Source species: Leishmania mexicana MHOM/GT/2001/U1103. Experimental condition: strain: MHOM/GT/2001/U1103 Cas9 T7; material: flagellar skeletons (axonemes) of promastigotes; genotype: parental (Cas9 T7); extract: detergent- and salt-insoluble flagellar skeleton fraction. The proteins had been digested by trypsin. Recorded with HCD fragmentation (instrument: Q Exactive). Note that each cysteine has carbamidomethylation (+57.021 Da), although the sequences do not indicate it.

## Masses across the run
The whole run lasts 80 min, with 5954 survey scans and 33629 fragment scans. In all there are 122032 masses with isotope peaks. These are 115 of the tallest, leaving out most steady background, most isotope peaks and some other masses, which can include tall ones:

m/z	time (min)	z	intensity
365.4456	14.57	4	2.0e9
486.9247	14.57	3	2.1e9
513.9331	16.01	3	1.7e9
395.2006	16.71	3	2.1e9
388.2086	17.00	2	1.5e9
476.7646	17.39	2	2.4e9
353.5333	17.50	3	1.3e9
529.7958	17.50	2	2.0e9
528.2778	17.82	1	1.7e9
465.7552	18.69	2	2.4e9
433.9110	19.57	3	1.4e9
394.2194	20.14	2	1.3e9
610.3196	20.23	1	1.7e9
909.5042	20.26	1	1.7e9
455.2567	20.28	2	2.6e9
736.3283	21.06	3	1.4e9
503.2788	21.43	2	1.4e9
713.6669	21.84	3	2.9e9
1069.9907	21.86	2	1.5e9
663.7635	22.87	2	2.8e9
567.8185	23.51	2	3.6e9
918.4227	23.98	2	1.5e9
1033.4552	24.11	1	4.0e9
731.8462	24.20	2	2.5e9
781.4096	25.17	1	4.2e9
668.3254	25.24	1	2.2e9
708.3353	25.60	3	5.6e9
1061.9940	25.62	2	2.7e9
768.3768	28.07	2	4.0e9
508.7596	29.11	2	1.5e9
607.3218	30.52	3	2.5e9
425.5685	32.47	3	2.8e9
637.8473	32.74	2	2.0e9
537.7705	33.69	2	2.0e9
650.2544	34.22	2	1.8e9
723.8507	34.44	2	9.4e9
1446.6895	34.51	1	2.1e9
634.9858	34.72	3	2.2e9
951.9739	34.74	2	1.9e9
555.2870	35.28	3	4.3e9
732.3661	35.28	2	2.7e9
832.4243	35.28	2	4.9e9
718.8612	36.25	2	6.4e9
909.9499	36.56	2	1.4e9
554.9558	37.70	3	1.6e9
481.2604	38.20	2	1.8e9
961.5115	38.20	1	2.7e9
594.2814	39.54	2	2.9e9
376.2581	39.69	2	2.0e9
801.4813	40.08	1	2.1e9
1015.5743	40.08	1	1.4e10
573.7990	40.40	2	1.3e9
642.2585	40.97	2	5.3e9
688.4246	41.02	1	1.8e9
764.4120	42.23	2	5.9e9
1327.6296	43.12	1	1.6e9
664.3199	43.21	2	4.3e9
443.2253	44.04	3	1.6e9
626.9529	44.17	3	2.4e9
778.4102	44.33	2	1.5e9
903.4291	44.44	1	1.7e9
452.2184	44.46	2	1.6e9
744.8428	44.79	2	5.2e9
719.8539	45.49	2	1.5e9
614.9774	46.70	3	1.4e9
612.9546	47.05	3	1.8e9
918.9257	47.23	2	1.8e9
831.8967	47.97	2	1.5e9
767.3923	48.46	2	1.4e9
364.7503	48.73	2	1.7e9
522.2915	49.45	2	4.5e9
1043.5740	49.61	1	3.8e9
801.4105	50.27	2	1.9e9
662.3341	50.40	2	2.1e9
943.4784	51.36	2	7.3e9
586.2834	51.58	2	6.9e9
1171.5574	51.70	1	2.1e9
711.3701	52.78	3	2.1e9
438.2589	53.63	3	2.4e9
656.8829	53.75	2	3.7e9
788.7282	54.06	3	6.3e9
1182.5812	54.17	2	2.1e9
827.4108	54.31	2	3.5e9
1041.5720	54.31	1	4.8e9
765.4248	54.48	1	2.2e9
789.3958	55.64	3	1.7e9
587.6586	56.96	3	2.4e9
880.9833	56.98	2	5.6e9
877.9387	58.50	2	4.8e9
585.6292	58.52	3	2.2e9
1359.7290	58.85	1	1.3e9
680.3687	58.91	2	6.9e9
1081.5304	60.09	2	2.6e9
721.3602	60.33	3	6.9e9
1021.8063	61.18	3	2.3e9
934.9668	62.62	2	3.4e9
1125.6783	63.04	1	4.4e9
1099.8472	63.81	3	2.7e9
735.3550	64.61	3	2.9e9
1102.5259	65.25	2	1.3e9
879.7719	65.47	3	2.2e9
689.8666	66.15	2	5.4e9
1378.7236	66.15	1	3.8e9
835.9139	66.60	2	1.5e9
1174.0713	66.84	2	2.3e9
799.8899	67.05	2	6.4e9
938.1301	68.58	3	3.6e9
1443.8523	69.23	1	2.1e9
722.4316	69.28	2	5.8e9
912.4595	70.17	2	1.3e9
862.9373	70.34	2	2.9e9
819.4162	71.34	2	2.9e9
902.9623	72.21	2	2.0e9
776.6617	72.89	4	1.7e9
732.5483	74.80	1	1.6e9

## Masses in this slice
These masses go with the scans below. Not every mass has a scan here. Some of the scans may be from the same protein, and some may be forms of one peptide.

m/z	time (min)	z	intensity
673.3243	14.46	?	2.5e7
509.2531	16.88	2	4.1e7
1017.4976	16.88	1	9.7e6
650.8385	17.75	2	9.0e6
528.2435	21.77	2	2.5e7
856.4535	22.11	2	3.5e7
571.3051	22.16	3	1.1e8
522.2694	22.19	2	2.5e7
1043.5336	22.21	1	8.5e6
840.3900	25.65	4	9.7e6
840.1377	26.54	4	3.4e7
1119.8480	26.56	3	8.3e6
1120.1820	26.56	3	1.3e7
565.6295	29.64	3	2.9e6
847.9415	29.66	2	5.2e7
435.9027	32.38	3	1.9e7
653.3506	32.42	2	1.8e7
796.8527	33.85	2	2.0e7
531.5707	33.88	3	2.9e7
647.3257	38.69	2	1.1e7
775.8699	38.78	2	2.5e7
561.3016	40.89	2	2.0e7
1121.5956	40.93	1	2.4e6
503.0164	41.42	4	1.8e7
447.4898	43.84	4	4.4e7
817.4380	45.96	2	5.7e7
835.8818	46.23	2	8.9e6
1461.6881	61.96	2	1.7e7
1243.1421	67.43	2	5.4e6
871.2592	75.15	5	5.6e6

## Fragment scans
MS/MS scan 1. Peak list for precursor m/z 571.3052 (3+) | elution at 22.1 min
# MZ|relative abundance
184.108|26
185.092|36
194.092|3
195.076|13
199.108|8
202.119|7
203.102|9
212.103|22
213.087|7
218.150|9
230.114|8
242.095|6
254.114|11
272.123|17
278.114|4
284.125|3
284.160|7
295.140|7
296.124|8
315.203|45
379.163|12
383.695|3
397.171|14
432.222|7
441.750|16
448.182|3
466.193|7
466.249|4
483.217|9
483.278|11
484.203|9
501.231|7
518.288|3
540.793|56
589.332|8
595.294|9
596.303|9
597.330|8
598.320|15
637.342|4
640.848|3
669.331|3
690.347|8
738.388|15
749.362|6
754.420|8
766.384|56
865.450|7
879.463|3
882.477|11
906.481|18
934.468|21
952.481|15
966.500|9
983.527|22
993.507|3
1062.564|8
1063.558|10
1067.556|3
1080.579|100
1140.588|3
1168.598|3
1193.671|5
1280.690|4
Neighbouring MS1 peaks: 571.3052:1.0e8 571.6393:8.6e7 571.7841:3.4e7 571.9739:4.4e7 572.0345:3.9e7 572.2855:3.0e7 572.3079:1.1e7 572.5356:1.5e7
Peak assignments: 185.092 internal-TT-18 | 199.108 internal-PT | 202.119 a(2) | 203.102 internal-TT | 212.103 b(2)-18 | 213.087 b(2)-17 | 218.150 y(2) | 230.114 b(2) | 284.125 internal-PGE | 315.203 y(3) | 501.231 b(5)-18 | 540.793 y(10)^2 | 597.330 y(11)^2 | 598.320 y(6) | 637.342 internal-PTQRPG | 640.848 y(12)^2 | 690.347 b(13)-18^2 | 754.420 y(7) | 865.450 y(8)-17 | 882.477 y(8) | 966.500 y(9)-17 | 983.527 y(9) | 1062.564 y(10)-18 | 1063.558 y(10)-17 | 1080.579 y(10) | 1193.671 y(11) | 1280.690 y(12)
Shortlist:
#1 QTTTSLPTQRPGEPAK (0.99)
Source protein: Uncharacterized protein (LMXM_02_0550, E9AJL7)

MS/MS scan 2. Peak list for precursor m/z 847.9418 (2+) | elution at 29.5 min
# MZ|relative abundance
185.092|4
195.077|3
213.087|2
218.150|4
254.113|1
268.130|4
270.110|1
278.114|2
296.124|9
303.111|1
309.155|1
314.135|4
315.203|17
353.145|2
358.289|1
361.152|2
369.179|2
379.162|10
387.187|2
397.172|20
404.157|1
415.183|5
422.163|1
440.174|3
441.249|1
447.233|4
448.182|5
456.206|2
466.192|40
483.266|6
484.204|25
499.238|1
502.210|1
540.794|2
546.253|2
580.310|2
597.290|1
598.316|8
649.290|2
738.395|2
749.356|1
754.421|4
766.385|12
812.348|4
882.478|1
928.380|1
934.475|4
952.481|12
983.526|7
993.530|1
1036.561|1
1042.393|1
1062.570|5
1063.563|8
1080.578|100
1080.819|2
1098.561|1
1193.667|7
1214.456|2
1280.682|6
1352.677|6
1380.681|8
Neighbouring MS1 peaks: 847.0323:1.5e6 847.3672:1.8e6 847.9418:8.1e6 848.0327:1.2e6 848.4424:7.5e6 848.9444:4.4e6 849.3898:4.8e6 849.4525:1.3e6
Relative to scan 1, this peptide measures about 17.02 Da lighter. Recurring here: that scan's y(6), y(7), y(8), y(9), y(10), y(10)^2, y(11) and y(12). Shifted by that mass: scan 1's b(2) to 213.087.
Peak assignments: 185.092 a(2) | 195.077 b(2)-18 | 213.087 b(2) | 218.150 y(2) | 296.124 b(3)-18 | 314.135 b(3) | 315.203 y(3) | 387.187 a(4) | 397.172 b(4)-18 | 415.183 b(4) | 483.266 y(9)-18^2 | 484.204 b(5)-18 | 502.210 b(5) | 540.794 y(10)^2 | 580.310 y(6)-18 | 597.290 b(6)-18 | 598.316 y(6) | 754.421 y(7) | 882.478 y(8) | 983.526 y(9) | 1062.570 y(10)-18 | 1063.563 y(10)-17 | 1080.578 y(10) | 1193.667 y(11) | 1280.682 y(12) | 1352.677 a(13) | 1380.681 b(13)
Shortlist:
#1 (-17.03)-QTTTSLPTQRPGEPAK (0.99)
Source protein: Uncharacterized protein (LMXM_02_0550, E9AJL7)
Probable second peptide in the scan: SSKQDPIVEEPDGDDDYSDANSR (3+), giving 447.233 y(4) | 546.253 b(5) | 649.290 y(6) | 812.348 y(7) | 1214.456 y(11)

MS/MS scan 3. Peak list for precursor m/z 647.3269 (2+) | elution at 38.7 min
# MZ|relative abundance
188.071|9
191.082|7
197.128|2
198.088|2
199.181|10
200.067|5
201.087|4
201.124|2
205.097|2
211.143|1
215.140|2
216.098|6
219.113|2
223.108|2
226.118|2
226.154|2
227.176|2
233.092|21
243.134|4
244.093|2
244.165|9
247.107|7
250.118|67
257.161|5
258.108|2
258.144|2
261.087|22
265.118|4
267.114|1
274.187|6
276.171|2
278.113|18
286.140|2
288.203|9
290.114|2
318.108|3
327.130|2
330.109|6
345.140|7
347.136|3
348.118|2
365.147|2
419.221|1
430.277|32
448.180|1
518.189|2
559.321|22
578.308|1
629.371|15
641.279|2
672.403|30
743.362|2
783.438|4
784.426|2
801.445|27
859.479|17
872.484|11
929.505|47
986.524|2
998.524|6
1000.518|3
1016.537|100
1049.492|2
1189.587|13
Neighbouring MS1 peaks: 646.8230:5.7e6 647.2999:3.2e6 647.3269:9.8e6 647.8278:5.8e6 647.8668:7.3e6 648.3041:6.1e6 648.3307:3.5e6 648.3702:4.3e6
Peak assignments: 198.088 internal-SGA-18 | 201.087 internal-AE | 215.140 internal-EI-28 | 216.098 internal-SGA | 243.134 internal-EI | 250.118 a(2) | 257.161 y(2)-17 | 258.108 internal-GAE | 261.087 b(2)-17 | 274.187 y(2) | 278.113 b(2) | 286.140 internal-EGV | 345.140 internal-SGAE | 347.136 b(3)-18 | 348.118 b(3)-17 | 365.147 b(3) | 430.277 y(4) | 559.321 y(5) | 672.403 y(6) | 783.438 y(7)-18 | 784.426 y(7)-17 | 801.445 y(7) | 872.484 y(8) | 929.505 y(9) | 998.524 y(10)-18 | 1016.537 y(10)
Shortlist:
#1 NYSGAEIEGVVR (0.99)
Source protein: Vesicle-fusing ATPase (LMXM_20_0810, E9AUL9)

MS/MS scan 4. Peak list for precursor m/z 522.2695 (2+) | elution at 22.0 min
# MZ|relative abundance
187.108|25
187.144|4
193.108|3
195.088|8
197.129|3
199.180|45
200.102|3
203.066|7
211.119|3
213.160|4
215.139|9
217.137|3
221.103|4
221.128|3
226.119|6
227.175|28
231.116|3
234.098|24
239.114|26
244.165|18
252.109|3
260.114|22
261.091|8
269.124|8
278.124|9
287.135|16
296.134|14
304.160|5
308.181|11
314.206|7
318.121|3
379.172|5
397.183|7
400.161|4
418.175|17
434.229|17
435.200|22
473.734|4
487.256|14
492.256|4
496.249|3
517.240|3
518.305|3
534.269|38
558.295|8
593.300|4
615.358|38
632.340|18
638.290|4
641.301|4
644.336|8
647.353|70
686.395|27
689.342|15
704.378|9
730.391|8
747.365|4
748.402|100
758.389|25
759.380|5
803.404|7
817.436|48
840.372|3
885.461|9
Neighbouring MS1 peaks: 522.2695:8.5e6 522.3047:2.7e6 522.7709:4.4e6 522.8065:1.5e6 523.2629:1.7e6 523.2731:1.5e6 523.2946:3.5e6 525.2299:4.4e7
Peak assignments: 278.124 b(3)-18 | 287.135 y(2)-17 | 296.134 b(3) | 304.160 y(2) | 314.206 internal-TLV | 379.172 b(4)-18 | 397.183 b(4) | 418.175 y(3)-17 | 434.229 y(7)-18^2 | 435.200 y(3) | 492.256 b(5)-18 | 517.240 y(4)-17 | 534.269 y(4) | 647.353 y(5) | 730.391 y(6)-18 | 748.402 y(6) | 885.461 y(7)
Shortlist:
#1 GTHTLVMER (0.99)
Source protein: Uncharacterized protein (LMXM_02_0550, E9AJL7)

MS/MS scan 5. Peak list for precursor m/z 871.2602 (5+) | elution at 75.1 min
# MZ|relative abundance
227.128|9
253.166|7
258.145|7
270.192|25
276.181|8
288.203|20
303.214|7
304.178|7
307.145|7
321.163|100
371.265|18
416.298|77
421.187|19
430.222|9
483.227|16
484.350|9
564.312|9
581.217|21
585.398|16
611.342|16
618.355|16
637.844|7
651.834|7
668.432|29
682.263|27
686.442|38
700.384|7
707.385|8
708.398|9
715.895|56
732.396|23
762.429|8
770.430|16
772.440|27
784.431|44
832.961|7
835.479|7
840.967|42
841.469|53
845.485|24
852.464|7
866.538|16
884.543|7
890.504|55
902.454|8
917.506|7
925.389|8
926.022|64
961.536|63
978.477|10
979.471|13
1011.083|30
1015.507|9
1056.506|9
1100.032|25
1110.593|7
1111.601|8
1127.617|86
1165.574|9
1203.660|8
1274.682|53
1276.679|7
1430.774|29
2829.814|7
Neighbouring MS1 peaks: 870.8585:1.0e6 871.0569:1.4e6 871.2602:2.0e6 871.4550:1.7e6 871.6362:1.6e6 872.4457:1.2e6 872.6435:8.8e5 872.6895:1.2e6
Peak assignments: none made
Shortlist: no reliable match

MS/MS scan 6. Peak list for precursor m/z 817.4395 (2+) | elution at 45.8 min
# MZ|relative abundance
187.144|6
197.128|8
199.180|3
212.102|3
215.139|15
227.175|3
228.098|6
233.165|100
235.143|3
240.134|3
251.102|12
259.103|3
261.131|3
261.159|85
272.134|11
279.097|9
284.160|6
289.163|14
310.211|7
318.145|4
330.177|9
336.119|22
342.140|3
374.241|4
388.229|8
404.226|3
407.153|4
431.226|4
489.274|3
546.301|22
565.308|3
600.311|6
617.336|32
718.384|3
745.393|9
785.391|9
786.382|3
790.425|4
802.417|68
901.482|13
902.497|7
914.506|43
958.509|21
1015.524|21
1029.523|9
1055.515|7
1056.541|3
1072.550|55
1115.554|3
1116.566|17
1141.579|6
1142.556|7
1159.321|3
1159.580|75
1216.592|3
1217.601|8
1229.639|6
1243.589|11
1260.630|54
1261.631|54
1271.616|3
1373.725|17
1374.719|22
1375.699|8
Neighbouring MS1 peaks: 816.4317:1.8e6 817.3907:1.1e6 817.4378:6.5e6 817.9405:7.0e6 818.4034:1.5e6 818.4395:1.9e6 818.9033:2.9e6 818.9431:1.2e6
Peak assignments: 187.144 internal-LT-28 | 197.128 internal-LT-18 | 199.180 internal-LL-28 | 215.139 internal-LT | 227.175 internal-LL | 233.165 a(2) | 259.103 internal-SGGG | 261.159 b(2) | 272.134 y(2)-17 | 289.163 y(2) | 374.241 b(3) | 388.229 y(3) | 489.274 y(4) | 546.301 y(5) | 600.311 y(6)-17 | 617.336 y(6) | 745.393 y(7) | 785.391 y(8)-17 | 802.417 y(8) | 901.482 y(9) | 958.509 y(10) | 1015.524 y(11) | 1055.515 y(12)-17 | 1072.550 y(12) | 1141.579 y(13)-18 | 1142.556 y(13)-17 | 1159.580 y(13) | 1243.589 y(14)-17 | 1260.630 y(14) | 1261.631 y(14) isotope | 1373.725 y(15) | 1374.719 y(15) isotope
Shortlist:
#1 FLLTSGGGVGQAGTVNR (0.99)
Source protein: Uncharacterized protein (LMXM_02_0550, E9AJL7)

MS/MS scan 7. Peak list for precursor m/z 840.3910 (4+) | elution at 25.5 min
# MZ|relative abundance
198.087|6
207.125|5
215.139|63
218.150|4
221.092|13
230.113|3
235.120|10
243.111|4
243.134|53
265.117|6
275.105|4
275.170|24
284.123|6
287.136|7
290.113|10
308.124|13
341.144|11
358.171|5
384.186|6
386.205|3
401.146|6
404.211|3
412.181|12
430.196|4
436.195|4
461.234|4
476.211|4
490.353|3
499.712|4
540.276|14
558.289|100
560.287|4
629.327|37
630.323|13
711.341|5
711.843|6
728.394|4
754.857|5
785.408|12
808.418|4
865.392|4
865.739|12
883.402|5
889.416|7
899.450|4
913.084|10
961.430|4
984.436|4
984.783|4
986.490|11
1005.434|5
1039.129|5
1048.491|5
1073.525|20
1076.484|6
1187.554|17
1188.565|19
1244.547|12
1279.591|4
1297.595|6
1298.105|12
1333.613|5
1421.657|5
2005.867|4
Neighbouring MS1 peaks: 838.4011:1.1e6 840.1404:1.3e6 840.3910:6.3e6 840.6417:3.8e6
Peak assignments: 207.125 internal-PH-28 | 215.139 a(2) | 218.150 y(2) | 221.092 internal-YG | 230.113 internal-SAA | 235.120 internal-PH | 243.134 b(2) | 275.170 y(3) | 284.123 internal-PGE | 287.136 internal-GSAA | 290.113 internal-YGS-18 | 308.124 internal-YGS | 341.144 internal-PGEG | 358.171 internal-SNGV | 386.205 y(4)-18 | 404.211 y(4) | 412.181 internal-PGEGA | 436.195 internal-SPHN | 461.234 y(5) | 540.276 y(6)-18 | 558.289 y(6) | 629.327 y(7) | 711.341 y(15)^2 | 711.843 y(15)^2 isotope | 728.394 y(8) | 754.857 y(16)^2 | 785.408 y(9) | 865.392 y(27)^3 | 899.450 y(10) | 984.436 y(32)^3 | 986.490 y(11) | 1073.525 y(12) | 1076.484 b(22)-18^2 | 1187.554 y(13) | 1188.565 y(13) isotope | 1297.595 y(27)^2 | 1298.105 y(27)^2 isotope | 1421.657 y(15)
Shortlist:
#1 IEYGSAAAGGAEEGRQEATSPHNSSNGVAPGEGAK via the M+2 peak (0.95)
Source protein: Uncharacterized protein (LMXM_02_0550, E9AJL7)

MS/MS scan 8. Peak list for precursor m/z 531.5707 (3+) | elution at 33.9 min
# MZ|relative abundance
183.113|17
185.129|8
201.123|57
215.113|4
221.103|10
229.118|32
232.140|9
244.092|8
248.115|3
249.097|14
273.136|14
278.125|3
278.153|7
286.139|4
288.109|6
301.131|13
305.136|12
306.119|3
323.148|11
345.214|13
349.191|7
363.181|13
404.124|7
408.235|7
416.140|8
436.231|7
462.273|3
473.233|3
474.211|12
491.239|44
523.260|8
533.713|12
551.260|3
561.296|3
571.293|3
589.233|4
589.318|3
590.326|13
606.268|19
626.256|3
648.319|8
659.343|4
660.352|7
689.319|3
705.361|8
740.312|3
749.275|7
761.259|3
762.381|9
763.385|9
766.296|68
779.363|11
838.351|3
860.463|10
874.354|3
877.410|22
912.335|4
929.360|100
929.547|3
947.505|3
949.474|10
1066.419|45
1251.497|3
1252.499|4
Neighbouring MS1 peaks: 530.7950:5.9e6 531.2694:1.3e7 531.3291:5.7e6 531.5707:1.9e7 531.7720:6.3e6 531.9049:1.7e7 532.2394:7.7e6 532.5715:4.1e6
Peak assignments: 201.123 a(2) | 215.113 y(2)-17 | 229.118 b(2) | 232.140 y(2) | 244.092 internal-DQ | 273.136 internal-HY-28 | 286.139 internal-DLG | 301.131 internal-HY | 323.148 internal-GQH | 363.181 y(3) | 404.124 internal-CDQ | 436.231 internal-LGQH | 473.233 y(4)-18 | 474.211 y(4)-17 | 491.239 y(4) | 533.713 y(8)^2 | 606.268 y(5) | 626.256 y(10)^2 | 740.312 y(12)^2 | 749.275 y(6)-17 | 766.296 y(6) | 912.335 y(7)-17 | 929.360 y(7) | 1066.419 y(8) | 1251.497 y(10) | 1252.499 y(10) isotope
Shortlist:
#1 IDLGQHYCDQMGR (0.99)
Source protein: Uncharacterized protein (LMXM_02_0550, E9AJL7)

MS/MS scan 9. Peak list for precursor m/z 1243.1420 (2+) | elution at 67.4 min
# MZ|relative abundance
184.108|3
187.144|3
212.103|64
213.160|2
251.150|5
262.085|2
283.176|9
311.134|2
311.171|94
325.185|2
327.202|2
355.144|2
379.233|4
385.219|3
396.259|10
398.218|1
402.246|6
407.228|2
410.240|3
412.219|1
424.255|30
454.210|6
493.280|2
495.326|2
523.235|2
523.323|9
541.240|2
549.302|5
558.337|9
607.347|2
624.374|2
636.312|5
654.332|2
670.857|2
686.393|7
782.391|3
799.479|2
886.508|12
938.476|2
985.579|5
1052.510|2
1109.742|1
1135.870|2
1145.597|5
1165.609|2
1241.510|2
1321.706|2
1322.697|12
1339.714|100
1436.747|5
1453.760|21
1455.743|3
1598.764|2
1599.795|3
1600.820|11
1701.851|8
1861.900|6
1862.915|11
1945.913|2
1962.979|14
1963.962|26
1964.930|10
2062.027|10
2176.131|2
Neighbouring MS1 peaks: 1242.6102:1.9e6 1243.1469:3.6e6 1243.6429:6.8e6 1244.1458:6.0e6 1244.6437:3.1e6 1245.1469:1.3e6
Peak assignments: 184.108 a(2) | 212.103 b(2) | 213.160 internal-VI | 262.085 internal-TC | 283.176 a(3) | 311.171 b(3) | 327.202 internal-NVI | 355.144 internal-PPC | 385.219 y(3)-17 | 396.259 a(4) | 402.246 y(3) | 407.228 b(4)-17 | 424.255 b(4) | 454.210 internal-PPCV | 495.326 a(5) | 523.323 b(5) | 541.240 internal-PPCVS | 558.337 y(5) | 607.347 b(6)-17 | 624.374 b(6) | 654.332 internal-PPCVSI | 686.393 y(6) | 799.479 y(7) | 886.508 y(8) | 985.579 y(9) | 1145.597 y(10) | 1321.706 y(12)-18 | 1322.697 y(12)-17 | 1339.714 y(12) | 1436.747 y(13)-17 | 1453.760 y(13) | 1600.820 y(14) | 1861.900 y(16) | 1862.915 y(16) isotope | 1945.913 y(17)-17 | 2062.027 y(18)
Shortlist:
#1 PNVIVTCTFNPPCVSIQGVNIR (0.99)
Source protein: Uncharacterized protein (LMXM_02_0550, E9AJL7)

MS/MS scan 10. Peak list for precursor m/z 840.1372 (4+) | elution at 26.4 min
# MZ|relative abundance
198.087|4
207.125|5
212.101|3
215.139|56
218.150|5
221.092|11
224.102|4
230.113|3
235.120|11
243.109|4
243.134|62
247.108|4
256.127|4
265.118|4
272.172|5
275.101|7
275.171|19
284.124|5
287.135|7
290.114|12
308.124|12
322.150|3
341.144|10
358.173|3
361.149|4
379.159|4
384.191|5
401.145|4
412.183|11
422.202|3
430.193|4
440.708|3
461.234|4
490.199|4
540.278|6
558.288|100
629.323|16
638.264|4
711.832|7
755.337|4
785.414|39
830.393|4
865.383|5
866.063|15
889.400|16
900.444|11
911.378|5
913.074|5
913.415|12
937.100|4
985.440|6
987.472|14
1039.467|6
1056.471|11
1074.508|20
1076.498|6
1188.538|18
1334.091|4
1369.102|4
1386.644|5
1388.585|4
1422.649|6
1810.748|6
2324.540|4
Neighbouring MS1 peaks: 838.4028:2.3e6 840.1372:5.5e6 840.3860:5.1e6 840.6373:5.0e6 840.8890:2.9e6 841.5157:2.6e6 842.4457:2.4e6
Peak assignments: 207.125 internal-PH-28 | 212.101 internal-SAA-18 | 215.139 a(2) | 218.150 y(2) | 221.092 internal-YG | 230.113 internal-SAA | 235.120 internal-PH | 243.134 b(2) | 275.171 y(3) | 284.124 internal-PGE | 287.135 internal-GSAA | 290.114 internal-YGS-18 | 308.124 internal-YGS | 322.150 internal-SPH | 341.144 internal-PGEG | 379.159 internal-YGSA | 412.183 internal-PGEGA | 430.193 internal-QEAT | 461.234 y(5) | 540.278 y(6)-18 | 558.288 y(6) | 629.323 y(7) | 711.832 y(15)^2 | 755.337 y(16)^2 | 785.414 y(9) | 865.383 b(18)-18^2 | 889.400 y(28)^3 | 900.444 y(10) | 913.074 y(29)^3 | 913.415 y(29)^3 isotope | 985.440 b(31)^3 | 987.472 y(11) | 1039.467 y(21)-17^2 | 1074.508 y(12) | 1076.498 y(22)^2 | 1188.538 y(13) | 1369.102 y(29)^2 | 1422.649 y(15)
Shortlist:
#1 IEYGSAAAGGAEEGRQEATSPHNSSN(+0.98)GVAPGEGAK (0.99)
Source protein: Uncharacterized protein (LMXM_02_0550, E9AJL7)

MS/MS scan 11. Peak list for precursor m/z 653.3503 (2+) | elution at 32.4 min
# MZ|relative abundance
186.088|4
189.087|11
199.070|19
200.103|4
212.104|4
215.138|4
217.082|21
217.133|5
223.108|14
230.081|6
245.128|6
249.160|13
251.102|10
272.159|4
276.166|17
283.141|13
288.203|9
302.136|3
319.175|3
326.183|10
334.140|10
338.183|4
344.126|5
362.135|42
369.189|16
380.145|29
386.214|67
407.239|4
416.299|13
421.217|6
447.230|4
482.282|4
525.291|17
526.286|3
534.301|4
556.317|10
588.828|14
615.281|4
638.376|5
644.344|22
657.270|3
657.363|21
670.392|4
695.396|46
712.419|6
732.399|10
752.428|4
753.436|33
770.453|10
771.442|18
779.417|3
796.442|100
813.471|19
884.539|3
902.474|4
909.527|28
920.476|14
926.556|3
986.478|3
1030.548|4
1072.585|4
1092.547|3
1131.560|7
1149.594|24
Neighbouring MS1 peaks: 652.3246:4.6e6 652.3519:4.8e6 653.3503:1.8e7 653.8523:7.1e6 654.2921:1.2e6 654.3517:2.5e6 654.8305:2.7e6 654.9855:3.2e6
Peak assignments: 189.087 a(2) | 199.070 b(2)-18 | 212.104 internal-PGG | 215.138 internal-IT | 217.082 b(2) | 223.108 internal-SY-28 | 251.102 internal-SY | 272.159 internal-ITG | 362.135 b(3)-18 | 369.189 y(4)-17 | 380.145 b(3) | 386.214 y(4) | 407.239 y(8)^2 | 525.291 y(5)-17 | 588.828 y(11)^2 | 638.376 y(6)-17 | 644.344 p-18^2 | 695.396 y(7)-17 | 712.419 y(7) | 796.442 y(8)-17 | 813.471 y(8) | 902.474 b(8)-18 | 909.527 y(9)-17 | 920.476 b(8) | 926.556 y(9) | 1072.585 y(10)-17
Shortlist:
#1 ESYITGIRPGGR (0.99)
Source protein: Uncharacterized protein (LMXM_03_0140, E9AJP9)

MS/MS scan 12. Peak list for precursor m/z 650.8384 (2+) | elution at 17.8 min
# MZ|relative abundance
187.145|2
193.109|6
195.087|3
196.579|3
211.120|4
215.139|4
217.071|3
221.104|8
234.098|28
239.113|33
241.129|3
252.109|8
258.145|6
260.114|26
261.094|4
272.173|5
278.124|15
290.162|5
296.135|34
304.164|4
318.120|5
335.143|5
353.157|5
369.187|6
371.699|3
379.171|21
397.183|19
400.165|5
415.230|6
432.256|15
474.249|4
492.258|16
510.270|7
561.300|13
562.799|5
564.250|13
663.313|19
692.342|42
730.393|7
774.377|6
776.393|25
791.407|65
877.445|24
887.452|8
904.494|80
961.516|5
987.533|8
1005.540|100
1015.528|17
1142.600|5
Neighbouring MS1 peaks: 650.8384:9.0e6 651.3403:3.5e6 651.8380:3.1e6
Against scan 4, the neutral mass is about 257.14 Da heavier. Recurring here: that scan's b(3) and b(4). Moved by the same mass: that scan's y(2) to 561.300 (y(4) here), y(3) to 692.342 (y(5) here), y(4) to 791.407 (y(6) here), y(5) to 904.494 (y(7) here), y(6) to 1005.540 (y(8) here).
Peak assignments: 187.145 internal-TL-28 | 211.120 internal-TH-28 | 215.139 internal-TL | 221.104 internal-TH-18 | 239.113 internal-TH | 258.145 y(2)-18 | 278.124 b(3)-18 | 296.135 b(3) | 369.187 a(4) | 379.171 b(4)-18 | 397.183 b(4) | 415.230 y(3)-17 | 432.256 y(3) | 492.258 b(5)-18 | 510.270 b(5) | 561.300 y(4) | 562.799 y(9)-18^2 | 692.342 y(5) | 774.377 y(6)-17 | 791.407 y(6) | 904.494 y(7) | 987.533 y(8)-18 | 1005.540 y(8) | 1142.600 y(9)
Shortlist:
#1 GTHTLVMEREK (0.99)
Source protein: Uncharacterized protein (LMXM_02_0550, E9AJL7)

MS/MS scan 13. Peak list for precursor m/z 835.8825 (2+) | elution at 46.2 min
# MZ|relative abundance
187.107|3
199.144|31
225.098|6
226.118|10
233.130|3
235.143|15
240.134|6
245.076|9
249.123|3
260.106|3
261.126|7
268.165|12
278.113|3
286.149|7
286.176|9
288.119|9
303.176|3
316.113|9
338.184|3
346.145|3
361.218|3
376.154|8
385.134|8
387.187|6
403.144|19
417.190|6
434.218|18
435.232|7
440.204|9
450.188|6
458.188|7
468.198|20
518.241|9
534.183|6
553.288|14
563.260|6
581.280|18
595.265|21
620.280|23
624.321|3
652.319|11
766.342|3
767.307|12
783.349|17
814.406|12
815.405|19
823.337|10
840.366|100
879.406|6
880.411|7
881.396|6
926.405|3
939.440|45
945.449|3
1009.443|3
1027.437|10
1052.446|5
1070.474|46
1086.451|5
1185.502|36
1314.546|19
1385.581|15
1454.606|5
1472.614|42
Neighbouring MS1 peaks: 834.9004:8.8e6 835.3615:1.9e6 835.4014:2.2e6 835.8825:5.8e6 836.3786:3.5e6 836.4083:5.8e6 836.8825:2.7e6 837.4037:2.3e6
Peak assignments: 187.107 internal-VS | 199.144 b(2) | 245.076 internal-ED | 260.106 internal-MQ | 268.165 b(3)-18 | 278.113 internal-GYG | 286.149 y(2)-17 | 286.176 b(3) | 288.119 internal-SAE | 303.176 y(2) | 316.113 internal-AED | 346.145 internal-DMV | 387.187 internal-VSAE | 403.144 internal-SAED | 417.190 y(3)-17 | 434.218 y(3) | 563.260 y(4) | 620.280 y(5) | 783.349 y(6) | 823.337 y(7)-17 | 840.366 y(7) | 939.440 y(8) | 1070.474 y(9) | 1185.502 y(10) | 1314.546 y(11) | 1385.581 y(12) | 1454.606 y(13)-18 | 1472.614 y(13)
Shortlist:
#1 VVSAEDMVGYGEMQR (0.99)
Source protein: Vesicle-fusing ATPase (LMXM_20_0810, E9AUL9)

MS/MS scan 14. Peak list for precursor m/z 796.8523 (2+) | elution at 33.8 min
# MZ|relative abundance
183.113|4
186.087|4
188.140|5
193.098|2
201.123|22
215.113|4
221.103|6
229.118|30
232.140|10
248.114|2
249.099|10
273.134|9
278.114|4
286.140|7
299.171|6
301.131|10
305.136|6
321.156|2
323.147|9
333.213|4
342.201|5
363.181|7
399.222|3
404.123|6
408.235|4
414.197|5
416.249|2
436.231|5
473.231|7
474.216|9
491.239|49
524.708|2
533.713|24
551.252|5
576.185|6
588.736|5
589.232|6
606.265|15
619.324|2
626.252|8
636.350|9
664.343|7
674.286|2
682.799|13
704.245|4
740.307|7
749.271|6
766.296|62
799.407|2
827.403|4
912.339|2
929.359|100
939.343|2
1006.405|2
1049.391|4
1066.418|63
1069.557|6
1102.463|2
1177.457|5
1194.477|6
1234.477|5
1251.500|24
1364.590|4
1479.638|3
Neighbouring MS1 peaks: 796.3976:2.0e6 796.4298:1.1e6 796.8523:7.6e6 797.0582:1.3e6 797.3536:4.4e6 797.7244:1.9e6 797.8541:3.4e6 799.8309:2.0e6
Same neutral mass as scan 8, at another charge and at about the same time. Shared peaks include scan 8's y(5), y(6), y(7), y(8), y(8)^2, y(10), y(10)^2 and y(12)^2.
Peak assignments: 186.087 internal-GQ | 201.123 a(2) | 215.113 y(2)-17 | 229.118 b(2) | 232.140 y(2) | 273.134 internal-HY-28 | 286.140 internal-DLG | 299.171 internal-LGQ | 301.131 internal-HY | 323.147 internal-GQH | 342.201 b(3) | 363.181 y(3) | 399.222 b(4) | 404.123 internal-CDQ | 414.197 internal-DLGQ | 436.231 internal-LGQH | 473.231 y(4)-18 | 474.216 y(4)-17 | 491.239 y(4) | 524.708 y(8)-18^2 | 533.713 y(8)^2 | 576.185 internal-HYCD | 588.736 y(9)-18^2 | 589.232 y(9)-18^2 isotope | 606.265 y(5) | 626.252 y(10)^2 | 636.350 a(6) | 664.343 b(6) | 674.286 y(11)-17^2 | 682.799 y(11)^2 | 740.307 y(12)^2 | 749.271 y(6)-17 | 766.296 y(6) | 799.407 a(7) | 827.403 b(7) | 912.339 y(7)-17 | 929.359 y(7) | 1049.391 y(8)-17 | 1066.418 y(8) | 1102.463 b(9) | 1177.457 y(9)-17 | 1194.477 y(9) | 1234.477 y(10)-17 | 1251.500 y(10) | 1364.590 y(11)
Shortlist:
#1 IDLGQHYCDQMGR (0.99)
Source protein: Uncharacterized protein (LMXM_02_0550, E9AJL7)

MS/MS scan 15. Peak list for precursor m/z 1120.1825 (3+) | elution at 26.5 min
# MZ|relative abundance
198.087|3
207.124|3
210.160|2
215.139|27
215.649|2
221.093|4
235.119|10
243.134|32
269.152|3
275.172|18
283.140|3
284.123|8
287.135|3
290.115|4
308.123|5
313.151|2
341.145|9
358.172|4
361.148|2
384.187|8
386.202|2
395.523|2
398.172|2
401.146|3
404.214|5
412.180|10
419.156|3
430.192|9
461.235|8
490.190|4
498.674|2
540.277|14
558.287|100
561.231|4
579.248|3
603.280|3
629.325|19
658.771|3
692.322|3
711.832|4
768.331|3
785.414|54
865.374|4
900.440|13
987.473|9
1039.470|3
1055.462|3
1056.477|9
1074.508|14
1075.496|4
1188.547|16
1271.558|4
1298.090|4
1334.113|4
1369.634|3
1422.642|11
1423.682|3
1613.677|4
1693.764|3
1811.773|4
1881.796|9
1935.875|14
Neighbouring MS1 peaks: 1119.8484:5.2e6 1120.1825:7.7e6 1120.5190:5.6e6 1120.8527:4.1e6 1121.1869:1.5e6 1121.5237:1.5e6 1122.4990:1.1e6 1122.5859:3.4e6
Peak assignments: 207.124 internal-PH-28 | 215.139 a(2) | 221.093 internal-YG | 235.119 internal-PH | 243.134 b(2) | 275.172 y(3) | 284.123 internal-PGE | 287.135 internal-GSAA | 290.115 internal-YGS-18 | 308.123 internal-YGS | 341.145 internal-PGEG | 386.202 y(4)-18 | 404.214 y(4) | 412.180 internal-PGEGA | 430.192 internal-QEAT | 461.235 y(5) | 540.277 y(6)-18 | 558.287 y(6) | 603.280 b(6)-18 | 629.325 y(7) | 692.322 b(7) | 711.832 y(15)^2 | 785.414 y(9) | 900.440 y(10) | 987.473 y(11) | 1039.470 y(21)-17^2 | 1074.508 y(12) | 1188.547 y(13) | 1298.090 y(27)^2 | 1935.875 b(20)
Shortlist:
#1 IEYGSAAAGGAEEGRQEATSPHNSSN(+0.98)GVAPGEGAK via the M+1 peak (0.90)
Source protein: Uncharacterized protein (LMXM_02_0550, E9AJL7)

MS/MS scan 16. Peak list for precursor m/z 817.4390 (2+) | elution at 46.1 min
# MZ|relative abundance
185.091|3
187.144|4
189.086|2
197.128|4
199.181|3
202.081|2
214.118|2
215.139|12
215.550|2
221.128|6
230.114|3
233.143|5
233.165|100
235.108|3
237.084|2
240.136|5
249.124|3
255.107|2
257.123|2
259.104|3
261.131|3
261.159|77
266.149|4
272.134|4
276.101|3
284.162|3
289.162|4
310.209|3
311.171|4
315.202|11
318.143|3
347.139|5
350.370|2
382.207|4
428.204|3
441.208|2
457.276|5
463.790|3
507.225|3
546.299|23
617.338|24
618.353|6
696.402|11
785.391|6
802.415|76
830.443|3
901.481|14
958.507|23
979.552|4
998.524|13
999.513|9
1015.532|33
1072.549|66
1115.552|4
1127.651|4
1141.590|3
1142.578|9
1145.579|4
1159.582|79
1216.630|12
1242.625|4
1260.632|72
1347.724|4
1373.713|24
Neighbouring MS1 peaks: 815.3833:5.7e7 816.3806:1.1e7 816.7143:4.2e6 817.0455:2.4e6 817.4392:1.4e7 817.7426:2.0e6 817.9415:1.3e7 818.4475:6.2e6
The same precursor as scan 6 and at about the same time. Recurring here: scan 6's y(8), y(9), y(10), y(11), y(12), y(13), y(14) and y(15).
Peak assignments: 187.144 internal-LT-28 | 189.086 internal-TS | 197.128 internal-LT-18 | 202.081 internal-SGG | 214.118 internal-VN | 215.139 internal-LT | 230.114 internal-AGT | 233.165 a(2) | 257.123 internal-GQA | 259.104 internal-SGGG | 261.159 b(2) | 272.134 y(2)-17 | 289.162 y(2) | 457.276 b(4)-18 | 546.299 y(5) | 617.338 y(6) | 785.391 y(8)-17 | 802.415 y(8) | 901.481 y(9) | 958.507 y(10) | 1015.532 y(11) | 1072.549 y(12) | 1159.582 y(13) | 1242.625 y(14)-18 | 1260.632 y(14) | 1373.713 y(15)
Shortlist:
#1 FLLTSGGGVGQAGTVNR (0.99)
Source protein: Uncharacterized protein (LMXM_02_0550, E9AJL7)

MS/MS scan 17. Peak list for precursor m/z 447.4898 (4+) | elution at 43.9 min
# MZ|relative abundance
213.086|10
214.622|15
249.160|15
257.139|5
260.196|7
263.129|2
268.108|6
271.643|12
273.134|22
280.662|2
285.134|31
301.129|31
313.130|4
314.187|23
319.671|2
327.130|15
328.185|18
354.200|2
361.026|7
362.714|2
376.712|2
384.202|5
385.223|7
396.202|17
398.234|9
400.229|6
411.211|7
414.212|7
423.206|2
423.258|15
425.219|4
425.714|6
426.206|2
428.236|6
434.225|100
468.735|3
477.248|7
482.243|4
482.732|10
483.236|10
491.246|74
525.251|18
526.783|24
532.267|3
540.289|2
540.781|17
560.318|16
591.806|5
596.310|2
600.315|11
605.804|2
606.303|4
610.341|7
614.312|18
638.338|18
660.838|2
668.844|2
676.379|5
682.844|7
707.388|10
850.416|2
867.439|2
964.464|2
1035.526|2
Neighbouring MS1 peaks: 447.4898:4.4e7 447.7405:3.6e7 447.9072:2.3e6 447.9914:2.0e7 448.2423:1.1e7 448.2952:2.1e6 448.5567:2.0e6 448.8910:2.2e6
Peak assignments: 213.086 internal-PD | 214.622 b(3)^2 | 257.139 internal-FH-28 | 260.196 y(2) | 263.129 b(4)-17^2 | 271.643 b(4)^2 | 273.134 internal-HY-28 | 280.662 y(4)^2 | 285.134 internal-FH | 301.129 internal-HY | 319.671 b(5)-17^2 | 327.130 internal-PDN | 328.185 b(5)^2 | 354.200 y(5)^2 | 376.712 b(6)^2 | 384.202 internal-VFH | 411.211 b(3)-17 | 414.212 internal-HYI | 423.258 y(3) | 425.219 b(7)-18^2 | 425.714 b(7)-17^2 | 428.236 b(3) | 434.225 b(7)^2 | 482.243 b(8)-18^2 | 482.732 b(8)-17^2 | 483.236 b(8)-17^2 isotope | 491.246 b(8)^2 | 525.251 b(4)-17 | 532.267 b(9)-17^2 | 540.781 b(9)^2 | 560.318 y(4) | 605.804 b(10)-17^2 | 614.312 b(10)^2 | 638.338 b(5)-17 | 682.844 b(11)^2 | 707.388 y(5) | 850.416 b(7)-17 | 867.439 b(7) | 964.464 b(8)-17 | 1035.526 y(8)
Shortlist:
#1 RRDNLPDNVFHYIK (0.99)
Source protein: Uncharacterized protein (LMXM_03_0140, E9AJP9)

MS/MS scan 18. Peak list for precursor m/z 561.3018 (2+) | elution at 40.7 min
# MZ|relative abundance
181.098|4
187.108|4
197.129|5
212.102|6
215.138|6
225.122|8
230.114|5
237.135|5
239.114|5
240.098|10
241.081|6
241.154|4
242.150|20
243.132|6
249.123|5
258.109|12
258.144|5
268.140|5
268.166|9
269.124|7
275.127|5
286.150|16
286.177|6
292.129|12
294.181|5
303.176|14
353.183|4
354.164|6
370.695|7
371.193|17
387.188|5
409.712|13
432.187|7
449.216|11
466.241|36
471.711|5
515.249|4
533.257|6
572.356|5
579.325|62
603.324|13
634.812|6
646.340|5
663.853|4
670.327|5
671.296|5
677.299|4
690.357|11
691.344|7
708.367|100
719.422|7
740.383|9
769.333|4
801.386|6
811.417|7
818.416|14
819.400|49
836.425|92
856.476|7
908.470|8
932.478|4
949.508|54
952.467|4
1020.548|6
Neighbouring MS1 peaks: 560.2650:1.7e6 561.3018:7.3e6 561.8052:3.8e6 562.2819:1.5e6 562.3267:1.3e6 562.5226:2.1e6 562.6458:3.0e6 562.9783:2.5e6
Peak assignments: 215.138 internal-EL-28 | 225.122 internal-EL-18 | 230.114 internal-QE-28 | 240.098 internal-QE-18 | 242.150 internal-LQ | 243.132 internal-EL | 258.109 internal-QE | 268.166 b(3)-18 | 286.150 y(2)-17 | 286.177 b(3) | 292.129 internal-YQ | 303.176 y(2) | 353.183 internal-LQE-18 | 371.193 internal-LQE | 409.712 y(6)-18^2 | 449.216 y(3)-17 | 466.241 y(3) | 579.325 y(4) | 690.357 y(5)-18 | 691.344 y(5)-17 | 708.367 y(5) | 818.416 y(6)-18 | 819.400 y(6)-17 | 836.425 y(6) | 932.478 y(7)-17 | 949.508 y(7) | 1020.548 y(8)
Shortlist:
#1 TALQELYQR (0.99)
Source protein: Uncharacterized protein (LMXM_03_0140, E9AJP9)

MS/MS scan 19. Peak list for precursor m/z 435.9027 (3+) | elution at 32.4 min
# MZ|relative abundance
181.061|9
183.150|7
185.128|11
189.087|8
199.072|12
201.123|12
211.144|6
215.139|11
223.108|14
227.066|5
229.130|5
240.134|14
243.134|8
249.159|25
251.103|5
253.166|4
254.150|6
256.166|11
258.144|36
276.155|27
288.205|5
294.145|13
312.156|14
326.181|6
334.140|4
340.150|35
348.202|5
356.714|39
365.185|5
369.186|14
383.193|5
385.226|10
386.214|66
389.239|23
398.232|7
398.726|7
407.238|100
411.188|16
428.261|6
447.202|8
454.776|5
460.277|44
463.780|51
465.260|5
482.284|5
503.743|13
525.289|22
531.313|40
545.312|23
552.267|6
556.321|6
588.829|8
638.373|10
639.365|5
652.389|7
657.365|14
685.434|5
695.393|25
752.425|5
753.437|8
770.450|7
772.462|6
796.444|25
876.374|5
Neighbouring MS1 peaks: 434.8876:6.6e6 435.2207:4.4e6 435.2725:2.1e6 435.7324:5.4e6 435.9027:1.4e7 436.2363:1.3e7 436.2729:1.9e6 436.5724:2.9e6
The same neutral mass as scan 11, in a different charge state and at about the same time. The peaks in common include scan 11's y(4), y(8)^2 and y(11)^2.
Peak assignments: 189.087 a(2) | 199.072 b(2)-18 | 215.139 internal-IT | 223.108 internal-SY-28 | 251.103 internal-SY | 348.202 y(7)-17^2 | 356.714 y(7)^2 | 369.186 y(4)-17 | 386.214 y(4) | 398.232 y(8)-18^2 | 398.726 y(8)-17^2 | 407.238 y(8)^2 | 428.261 internal-TGIR | 454.776 y(9)-18^2 | 463.780 y(9)^2 | 525.289 y(5)-17 | 545.312 y(10)^2 | 588.829 y(11)^2 | 638.373 y(6)-17 | 695.393 y(7)-17 | 796.444 y(8)-17
Shortlist:
#1 ESYITGIRPGGR (0.99)
Source protein: Uncharacterized protein (LMXM_03_0140, E9AJP9)

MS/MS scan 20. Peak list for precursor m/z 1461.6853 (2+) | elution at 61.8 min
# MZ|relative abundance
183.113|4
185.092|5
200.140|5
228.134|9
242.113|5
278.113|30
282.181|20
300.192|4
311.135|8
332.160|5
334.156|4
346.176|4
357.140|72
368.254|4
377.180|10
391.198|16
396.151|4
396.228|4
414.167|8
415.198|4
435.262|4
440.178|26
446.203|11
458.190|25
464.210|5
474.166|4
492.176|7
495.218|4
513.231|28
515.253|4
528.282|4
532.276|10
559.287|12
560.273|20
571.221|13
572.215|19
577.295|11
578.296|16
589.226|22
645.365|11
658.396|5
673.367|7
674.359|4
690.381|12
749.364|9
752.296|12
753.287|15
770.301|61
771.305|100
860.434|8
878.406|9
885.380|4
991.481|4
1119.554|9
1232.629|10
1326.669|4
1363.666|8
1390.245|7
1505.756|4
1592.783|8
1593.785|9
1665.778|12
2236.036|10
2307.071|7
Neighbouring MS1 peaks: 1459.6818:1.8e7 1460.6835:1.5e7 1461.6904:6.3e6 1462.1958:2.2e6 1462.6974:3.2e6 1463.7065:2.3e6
Peak assignments: 414.167 b(5)-18 | 749.364 y(6) | 878.406 y(7) | 991.481 y(8) | 1119.554 y(9) | 1232.629 y(10) | 1363.666 y(11) | 1505.756 y(13) | 1592.783 y(14) | 1593.785 y(14) isotope | 2236.036 y(22) | 2307.071 y(23)
Shortlist:
#1 SN(+0.98)GATLAAGGSGGAEQSAAMLQLECETLAR (0.90)
Source protein: Uncharacterized protein (LMXM_03_0140, E9AJP9)

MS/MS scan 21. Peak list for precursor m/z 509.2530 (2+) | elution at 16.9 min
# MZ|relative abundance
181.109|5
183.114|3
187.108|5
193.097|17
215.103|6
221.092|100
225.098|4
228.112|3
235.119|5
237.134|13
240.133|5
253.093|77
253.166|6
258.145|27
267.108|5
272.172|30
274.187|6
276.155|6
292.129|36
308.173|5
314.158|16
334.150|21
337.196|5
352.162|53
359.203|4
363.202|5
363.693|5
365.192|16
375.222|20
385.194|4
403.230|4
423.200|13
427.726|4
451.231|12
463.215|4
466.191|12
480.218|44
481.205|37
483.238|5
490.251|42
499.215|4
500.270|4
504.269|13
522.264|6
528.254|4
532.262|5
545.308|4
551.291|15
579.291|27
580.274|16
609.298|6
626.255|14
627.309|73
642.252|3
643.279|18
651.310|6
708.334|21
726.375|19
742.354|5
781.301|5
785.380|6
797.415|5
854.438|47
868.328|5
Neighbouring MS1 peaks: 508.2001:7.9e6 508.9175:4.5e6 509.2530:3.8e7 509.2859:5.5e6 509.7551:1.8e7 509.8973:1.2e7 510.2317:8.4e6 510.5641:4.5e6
Peak assignments: 187.108 internal-DV-28 | 193.097 a(2) | 215.103 internal-DV | 221.092 b(2) | 225.098 internal-HD-28 | 237.134 internal-VH | 253.093 internal-HD | 258.145 y(2)-18 | 276.155 y(2) | 292.129 b(3) | 308.173 internal-AVH | 314.158 y(5)^2 | 352.162 internal-VHD | 363.693 y(6)^2 | 365.192 internal-GAVH | 375.222 y(3) | 423.200 internal-AVHD | 427.726 y(8)^2 | 451.231 internal-VHDV | 481.205 internal-HDVE | 490.251 y(4) | 528.254 b(5) | 609.298 y(5)-18 | 627.309 y(5) | 643.279 b(6) | 726.375 y(6) | 742.354 b(7) | 797.415 y(7) | 854.438 y(8)
Shortlist:
#1 YGAVHDVEK (0.99)
Source protein: Uncharacterized protein (LMXM_03_0140, E9AJP9)

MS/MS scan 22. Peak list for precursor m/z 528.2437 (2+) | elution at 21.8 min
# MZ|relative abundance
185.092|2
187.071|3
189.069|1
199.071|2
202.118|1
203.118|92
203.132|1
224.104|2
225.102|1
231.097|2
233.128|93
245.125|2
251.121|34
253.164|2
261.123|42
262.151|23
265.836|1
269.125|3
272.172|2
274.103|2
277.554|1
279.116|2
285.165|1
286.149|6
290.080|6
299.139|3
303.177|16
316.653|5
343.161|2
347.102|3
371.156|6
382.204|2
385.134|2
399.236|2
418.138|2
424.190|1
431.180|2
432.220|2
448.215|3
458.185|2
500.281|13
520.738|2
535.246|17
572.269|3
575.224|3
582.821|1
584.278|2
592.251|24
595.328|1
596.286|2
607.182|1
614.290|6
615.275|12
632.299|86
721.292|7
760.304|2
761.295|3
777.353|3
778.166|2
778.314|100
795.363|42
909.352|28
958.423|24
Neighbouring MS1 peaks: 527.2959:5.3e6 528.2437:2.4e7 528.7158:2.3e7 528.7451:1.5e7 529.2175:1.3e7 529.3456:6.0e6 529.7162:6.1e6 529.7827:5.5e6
Peak assignments: 185.092 internal-PS | 187.071 internal-GE | 233.128 a(2) | 245.125 y(2)-17 | 261.123 b(2) | 262.151 y(2) | 274.103 internal-SGE | 316.653 y(6)^2 | 371.156 internal-PSGE | 424.190 b(3) | 448.215 y(4) | 458.185 internal-PSGES | 535.246 y(5) | 614.290 y(6)-18 | 615.275 y(6)-17 | 632.299 y(6) | 777.353 y(7)-18 | 795.363 y(7) | 958.423 y(8)
Shortlist:
#1 PYYPSGESR (0.99)
Source protein: Uncharacterized protein (LMXM_03_0140, E9AJP9)
Probable second peptide in the scan: FMGECEQR (2+), giving 279.116 b(2) | 303.177 y(2) | 432.220 y(3) | 592.251 y(4) | 721.292 y(5) | 778.314 y(6) | 909.352 y(7)

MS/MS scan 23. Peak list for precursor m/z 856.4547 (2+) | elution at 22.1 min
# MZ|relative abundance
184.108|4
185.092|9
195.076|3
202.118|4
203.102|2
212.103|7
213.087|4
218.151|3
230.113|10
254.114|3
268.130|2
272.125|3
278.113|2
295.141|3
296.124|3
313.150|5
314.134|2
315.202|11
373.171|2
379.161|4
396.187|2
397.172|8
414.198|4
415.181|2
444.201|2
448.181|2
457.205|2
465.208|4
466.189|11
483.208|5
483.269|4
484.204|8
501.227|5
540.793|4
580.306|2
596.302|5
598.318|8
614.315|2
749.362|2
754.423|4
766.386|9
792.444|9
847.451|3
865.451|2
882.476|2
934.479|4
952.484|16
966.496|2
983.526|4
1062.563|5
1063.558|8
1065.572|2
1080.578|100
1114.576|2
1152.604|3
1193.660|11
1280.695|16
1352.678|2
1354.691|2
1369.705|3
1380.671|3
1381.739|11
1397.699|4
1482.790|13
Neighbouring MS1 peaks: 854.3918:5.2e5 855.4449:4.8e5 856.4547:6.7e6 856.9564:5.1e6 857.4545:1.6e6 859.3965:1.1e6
The same neutral mass as scan 1, in a different charge state and at about the same time. Shared peaks include that scan's y(6), y(7), y(8), y(9), y(10), y(10)^2, y(11) and y(12).
Peak assignments: 185.092 internal-TT-18 | 202.118 a(2) | 203.102 internal-TT | 212.103 b(2)-18 | 213.087 b(2)-17 | 218.151 y(2) | 230.113 b(2) | 313.150 b(3)-18 | 314.134 b(3)-17 | 315.202 y(3) | 414.198 b(4)-18 | 415.181 b(4)-17 | 483.269 internal-PTQR | 501.227 b(5)-18 | 540.793 y(10)^2 | 580.306 y(6)-18 | 598.318 y(6) | 614.315 b(6)-18 | 754.423 y(7) | 847.451 p-18^2 | 865.451 y(8)-17 | 882.476 y(8) | 966.496 y(9)-17 | 983.526 y(9) | 1062.563 y(10)-18 | 1063.558 y(10)-17 | 1080.578 y(10) | 1114.576 b(10) | 1193.660 y(11) | 1280.695 y(12) | 1369.705 a(13) | 1380.671 b(13)-17 | 1381.739 y(13) | 1397.699 b(13) | 1482.790 y(14)
Shortlist:
#1 QTTTSLPTQRPGEPAK (0.99)
Source protein: Uncharacterized protein (LMXM_02_0550, E9AJL7)

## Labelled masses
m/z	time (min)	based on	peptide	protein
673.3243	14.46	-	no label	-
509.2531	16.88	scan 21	YGAVHDVEK	Uncharacterized protein (E9AJP9)
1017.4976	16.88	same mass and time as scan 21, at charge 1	YGAVHDVEK	Uncharacterized protein (E9AJP9)
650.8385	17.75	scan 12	GTHTLVMEREK	Uncharacterized protein (E9AJL7)
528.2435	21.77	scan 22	PYYPSGESR	Uncharacterized protein (E9AJP9)
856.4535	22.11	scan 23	QTTTSLPTQRPGEPAK	Uncharacterized protein (E9AJL7)
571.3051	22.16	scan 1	QTTTSLPTQRPGEPAK	Uncharacterized protein (E9AJL7)
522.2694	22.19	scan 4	GTHTLVMER	Uncharacterized protein (E9AJL7)
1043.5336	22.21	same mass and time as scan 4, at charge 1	GTHTLVMER	Uncharacterized protein (E9AJL7)
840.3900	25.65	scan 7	IEYGSAAAGGAEEGRQEATSPHNSSNGVAPGEGAK via the M+2 peak	Uncharacterized protein (E9AJL7)
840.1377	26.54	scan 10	IEYGSAAAGGAEEGRQEATSPHNSSN(+0.98)GVAPGEGAK	Uncharacterized protein (E9AJL7)
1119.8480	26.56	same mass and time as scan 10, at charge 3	IEYGSAAAGGAEEGRQEATSPHNSSN(+0.98)GVAPGEGAK	Uncharacterized protein (E9AJL7)
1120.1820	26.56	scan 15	IEYGSAAAGGAEEGRQEATSPHNSSN(+0.98)GVAPGEGAK via the M+1 peak	Uncharacterized protein (E9AJL7)
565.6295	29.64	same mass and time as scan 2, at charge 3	(-17.03)-QTTTSLPTQRPGEPAK	Uncharacterized protein (E9AJL7)
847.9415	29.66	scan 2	(-17.03)-QTTTSLPTQRPGEPAK	Uncharacterized protein (E9AJL7)
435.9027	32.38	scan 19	ESYITGIRPGGR	Uncharacterized protein (E9AJP9)
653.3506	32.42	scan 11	ESYITGIRPGGR	Uncharacterized protein (E9AJP9)
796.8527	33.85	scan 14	IDLGQHYCDQMGR	Uncharacterized protein (E9AJL7)
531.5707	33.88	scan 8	IDLGQHYCDQMGR	Uncharacterized protein (E9AJL7)
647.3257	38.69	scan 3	NYSGAEIEGVVR	Vesicle-fusing ATPase (E9AUL9)
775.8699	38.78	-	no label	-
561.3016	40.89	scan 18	TALQELYQR	Uncharacterized protein (E9AJP9)
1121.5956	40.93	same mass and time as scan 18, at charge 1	TALQELYQR	Uncharacterized protein (E9AJP9)
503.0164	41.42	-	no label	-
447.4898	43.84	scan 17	RRDNLPDNVFHYIK	Uncharacterized protein (E9AJP9)
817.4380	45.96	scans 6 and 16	FLLTSGGGVGQAGTVNR	Uncharacterized protein (E9AJL7)
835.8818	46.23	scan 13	VVSAEDMVGYGEMQR	Vesicle-fusing ATPase (E9AUL9)
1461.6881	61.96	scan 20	SN(+0.98)GATLAAGGSGGAEQSAAMLQLECETLAR	Uncharacterized protein (E9AJP9)
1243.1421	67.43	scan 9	PNVIVTCTFNPPCVSIQGVNIR	Uncharacterized protein (E9AJL7)
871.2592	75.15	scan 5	no label	-

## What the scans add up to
- Scans 1, 2, 4, 6, 7, 8, 9, 10, 12, 14, 15, 16 and 23: 7 peptides of Uncharacterized protein (LMXM_02_0550, E9AJL7). These scans cover residues 2-23, 37-104, 111-123 and 143-153 of its 163 residues.
- Scans 3 and 13: 2 peptides of Vesicle-fusing ATPase (LMXM_20_0810, E9AUL9). These scans cover residues 434-445 and 564-578 of its 738 residues.
- Scans 11, 17, 18, 19, 20, 21 and 22: 6 peptides of Uncharacterized protein (LMXM_03_0140, E9AJP9). These scans cover residues 2-45, 79-108 and 112-120 of its 139 residues.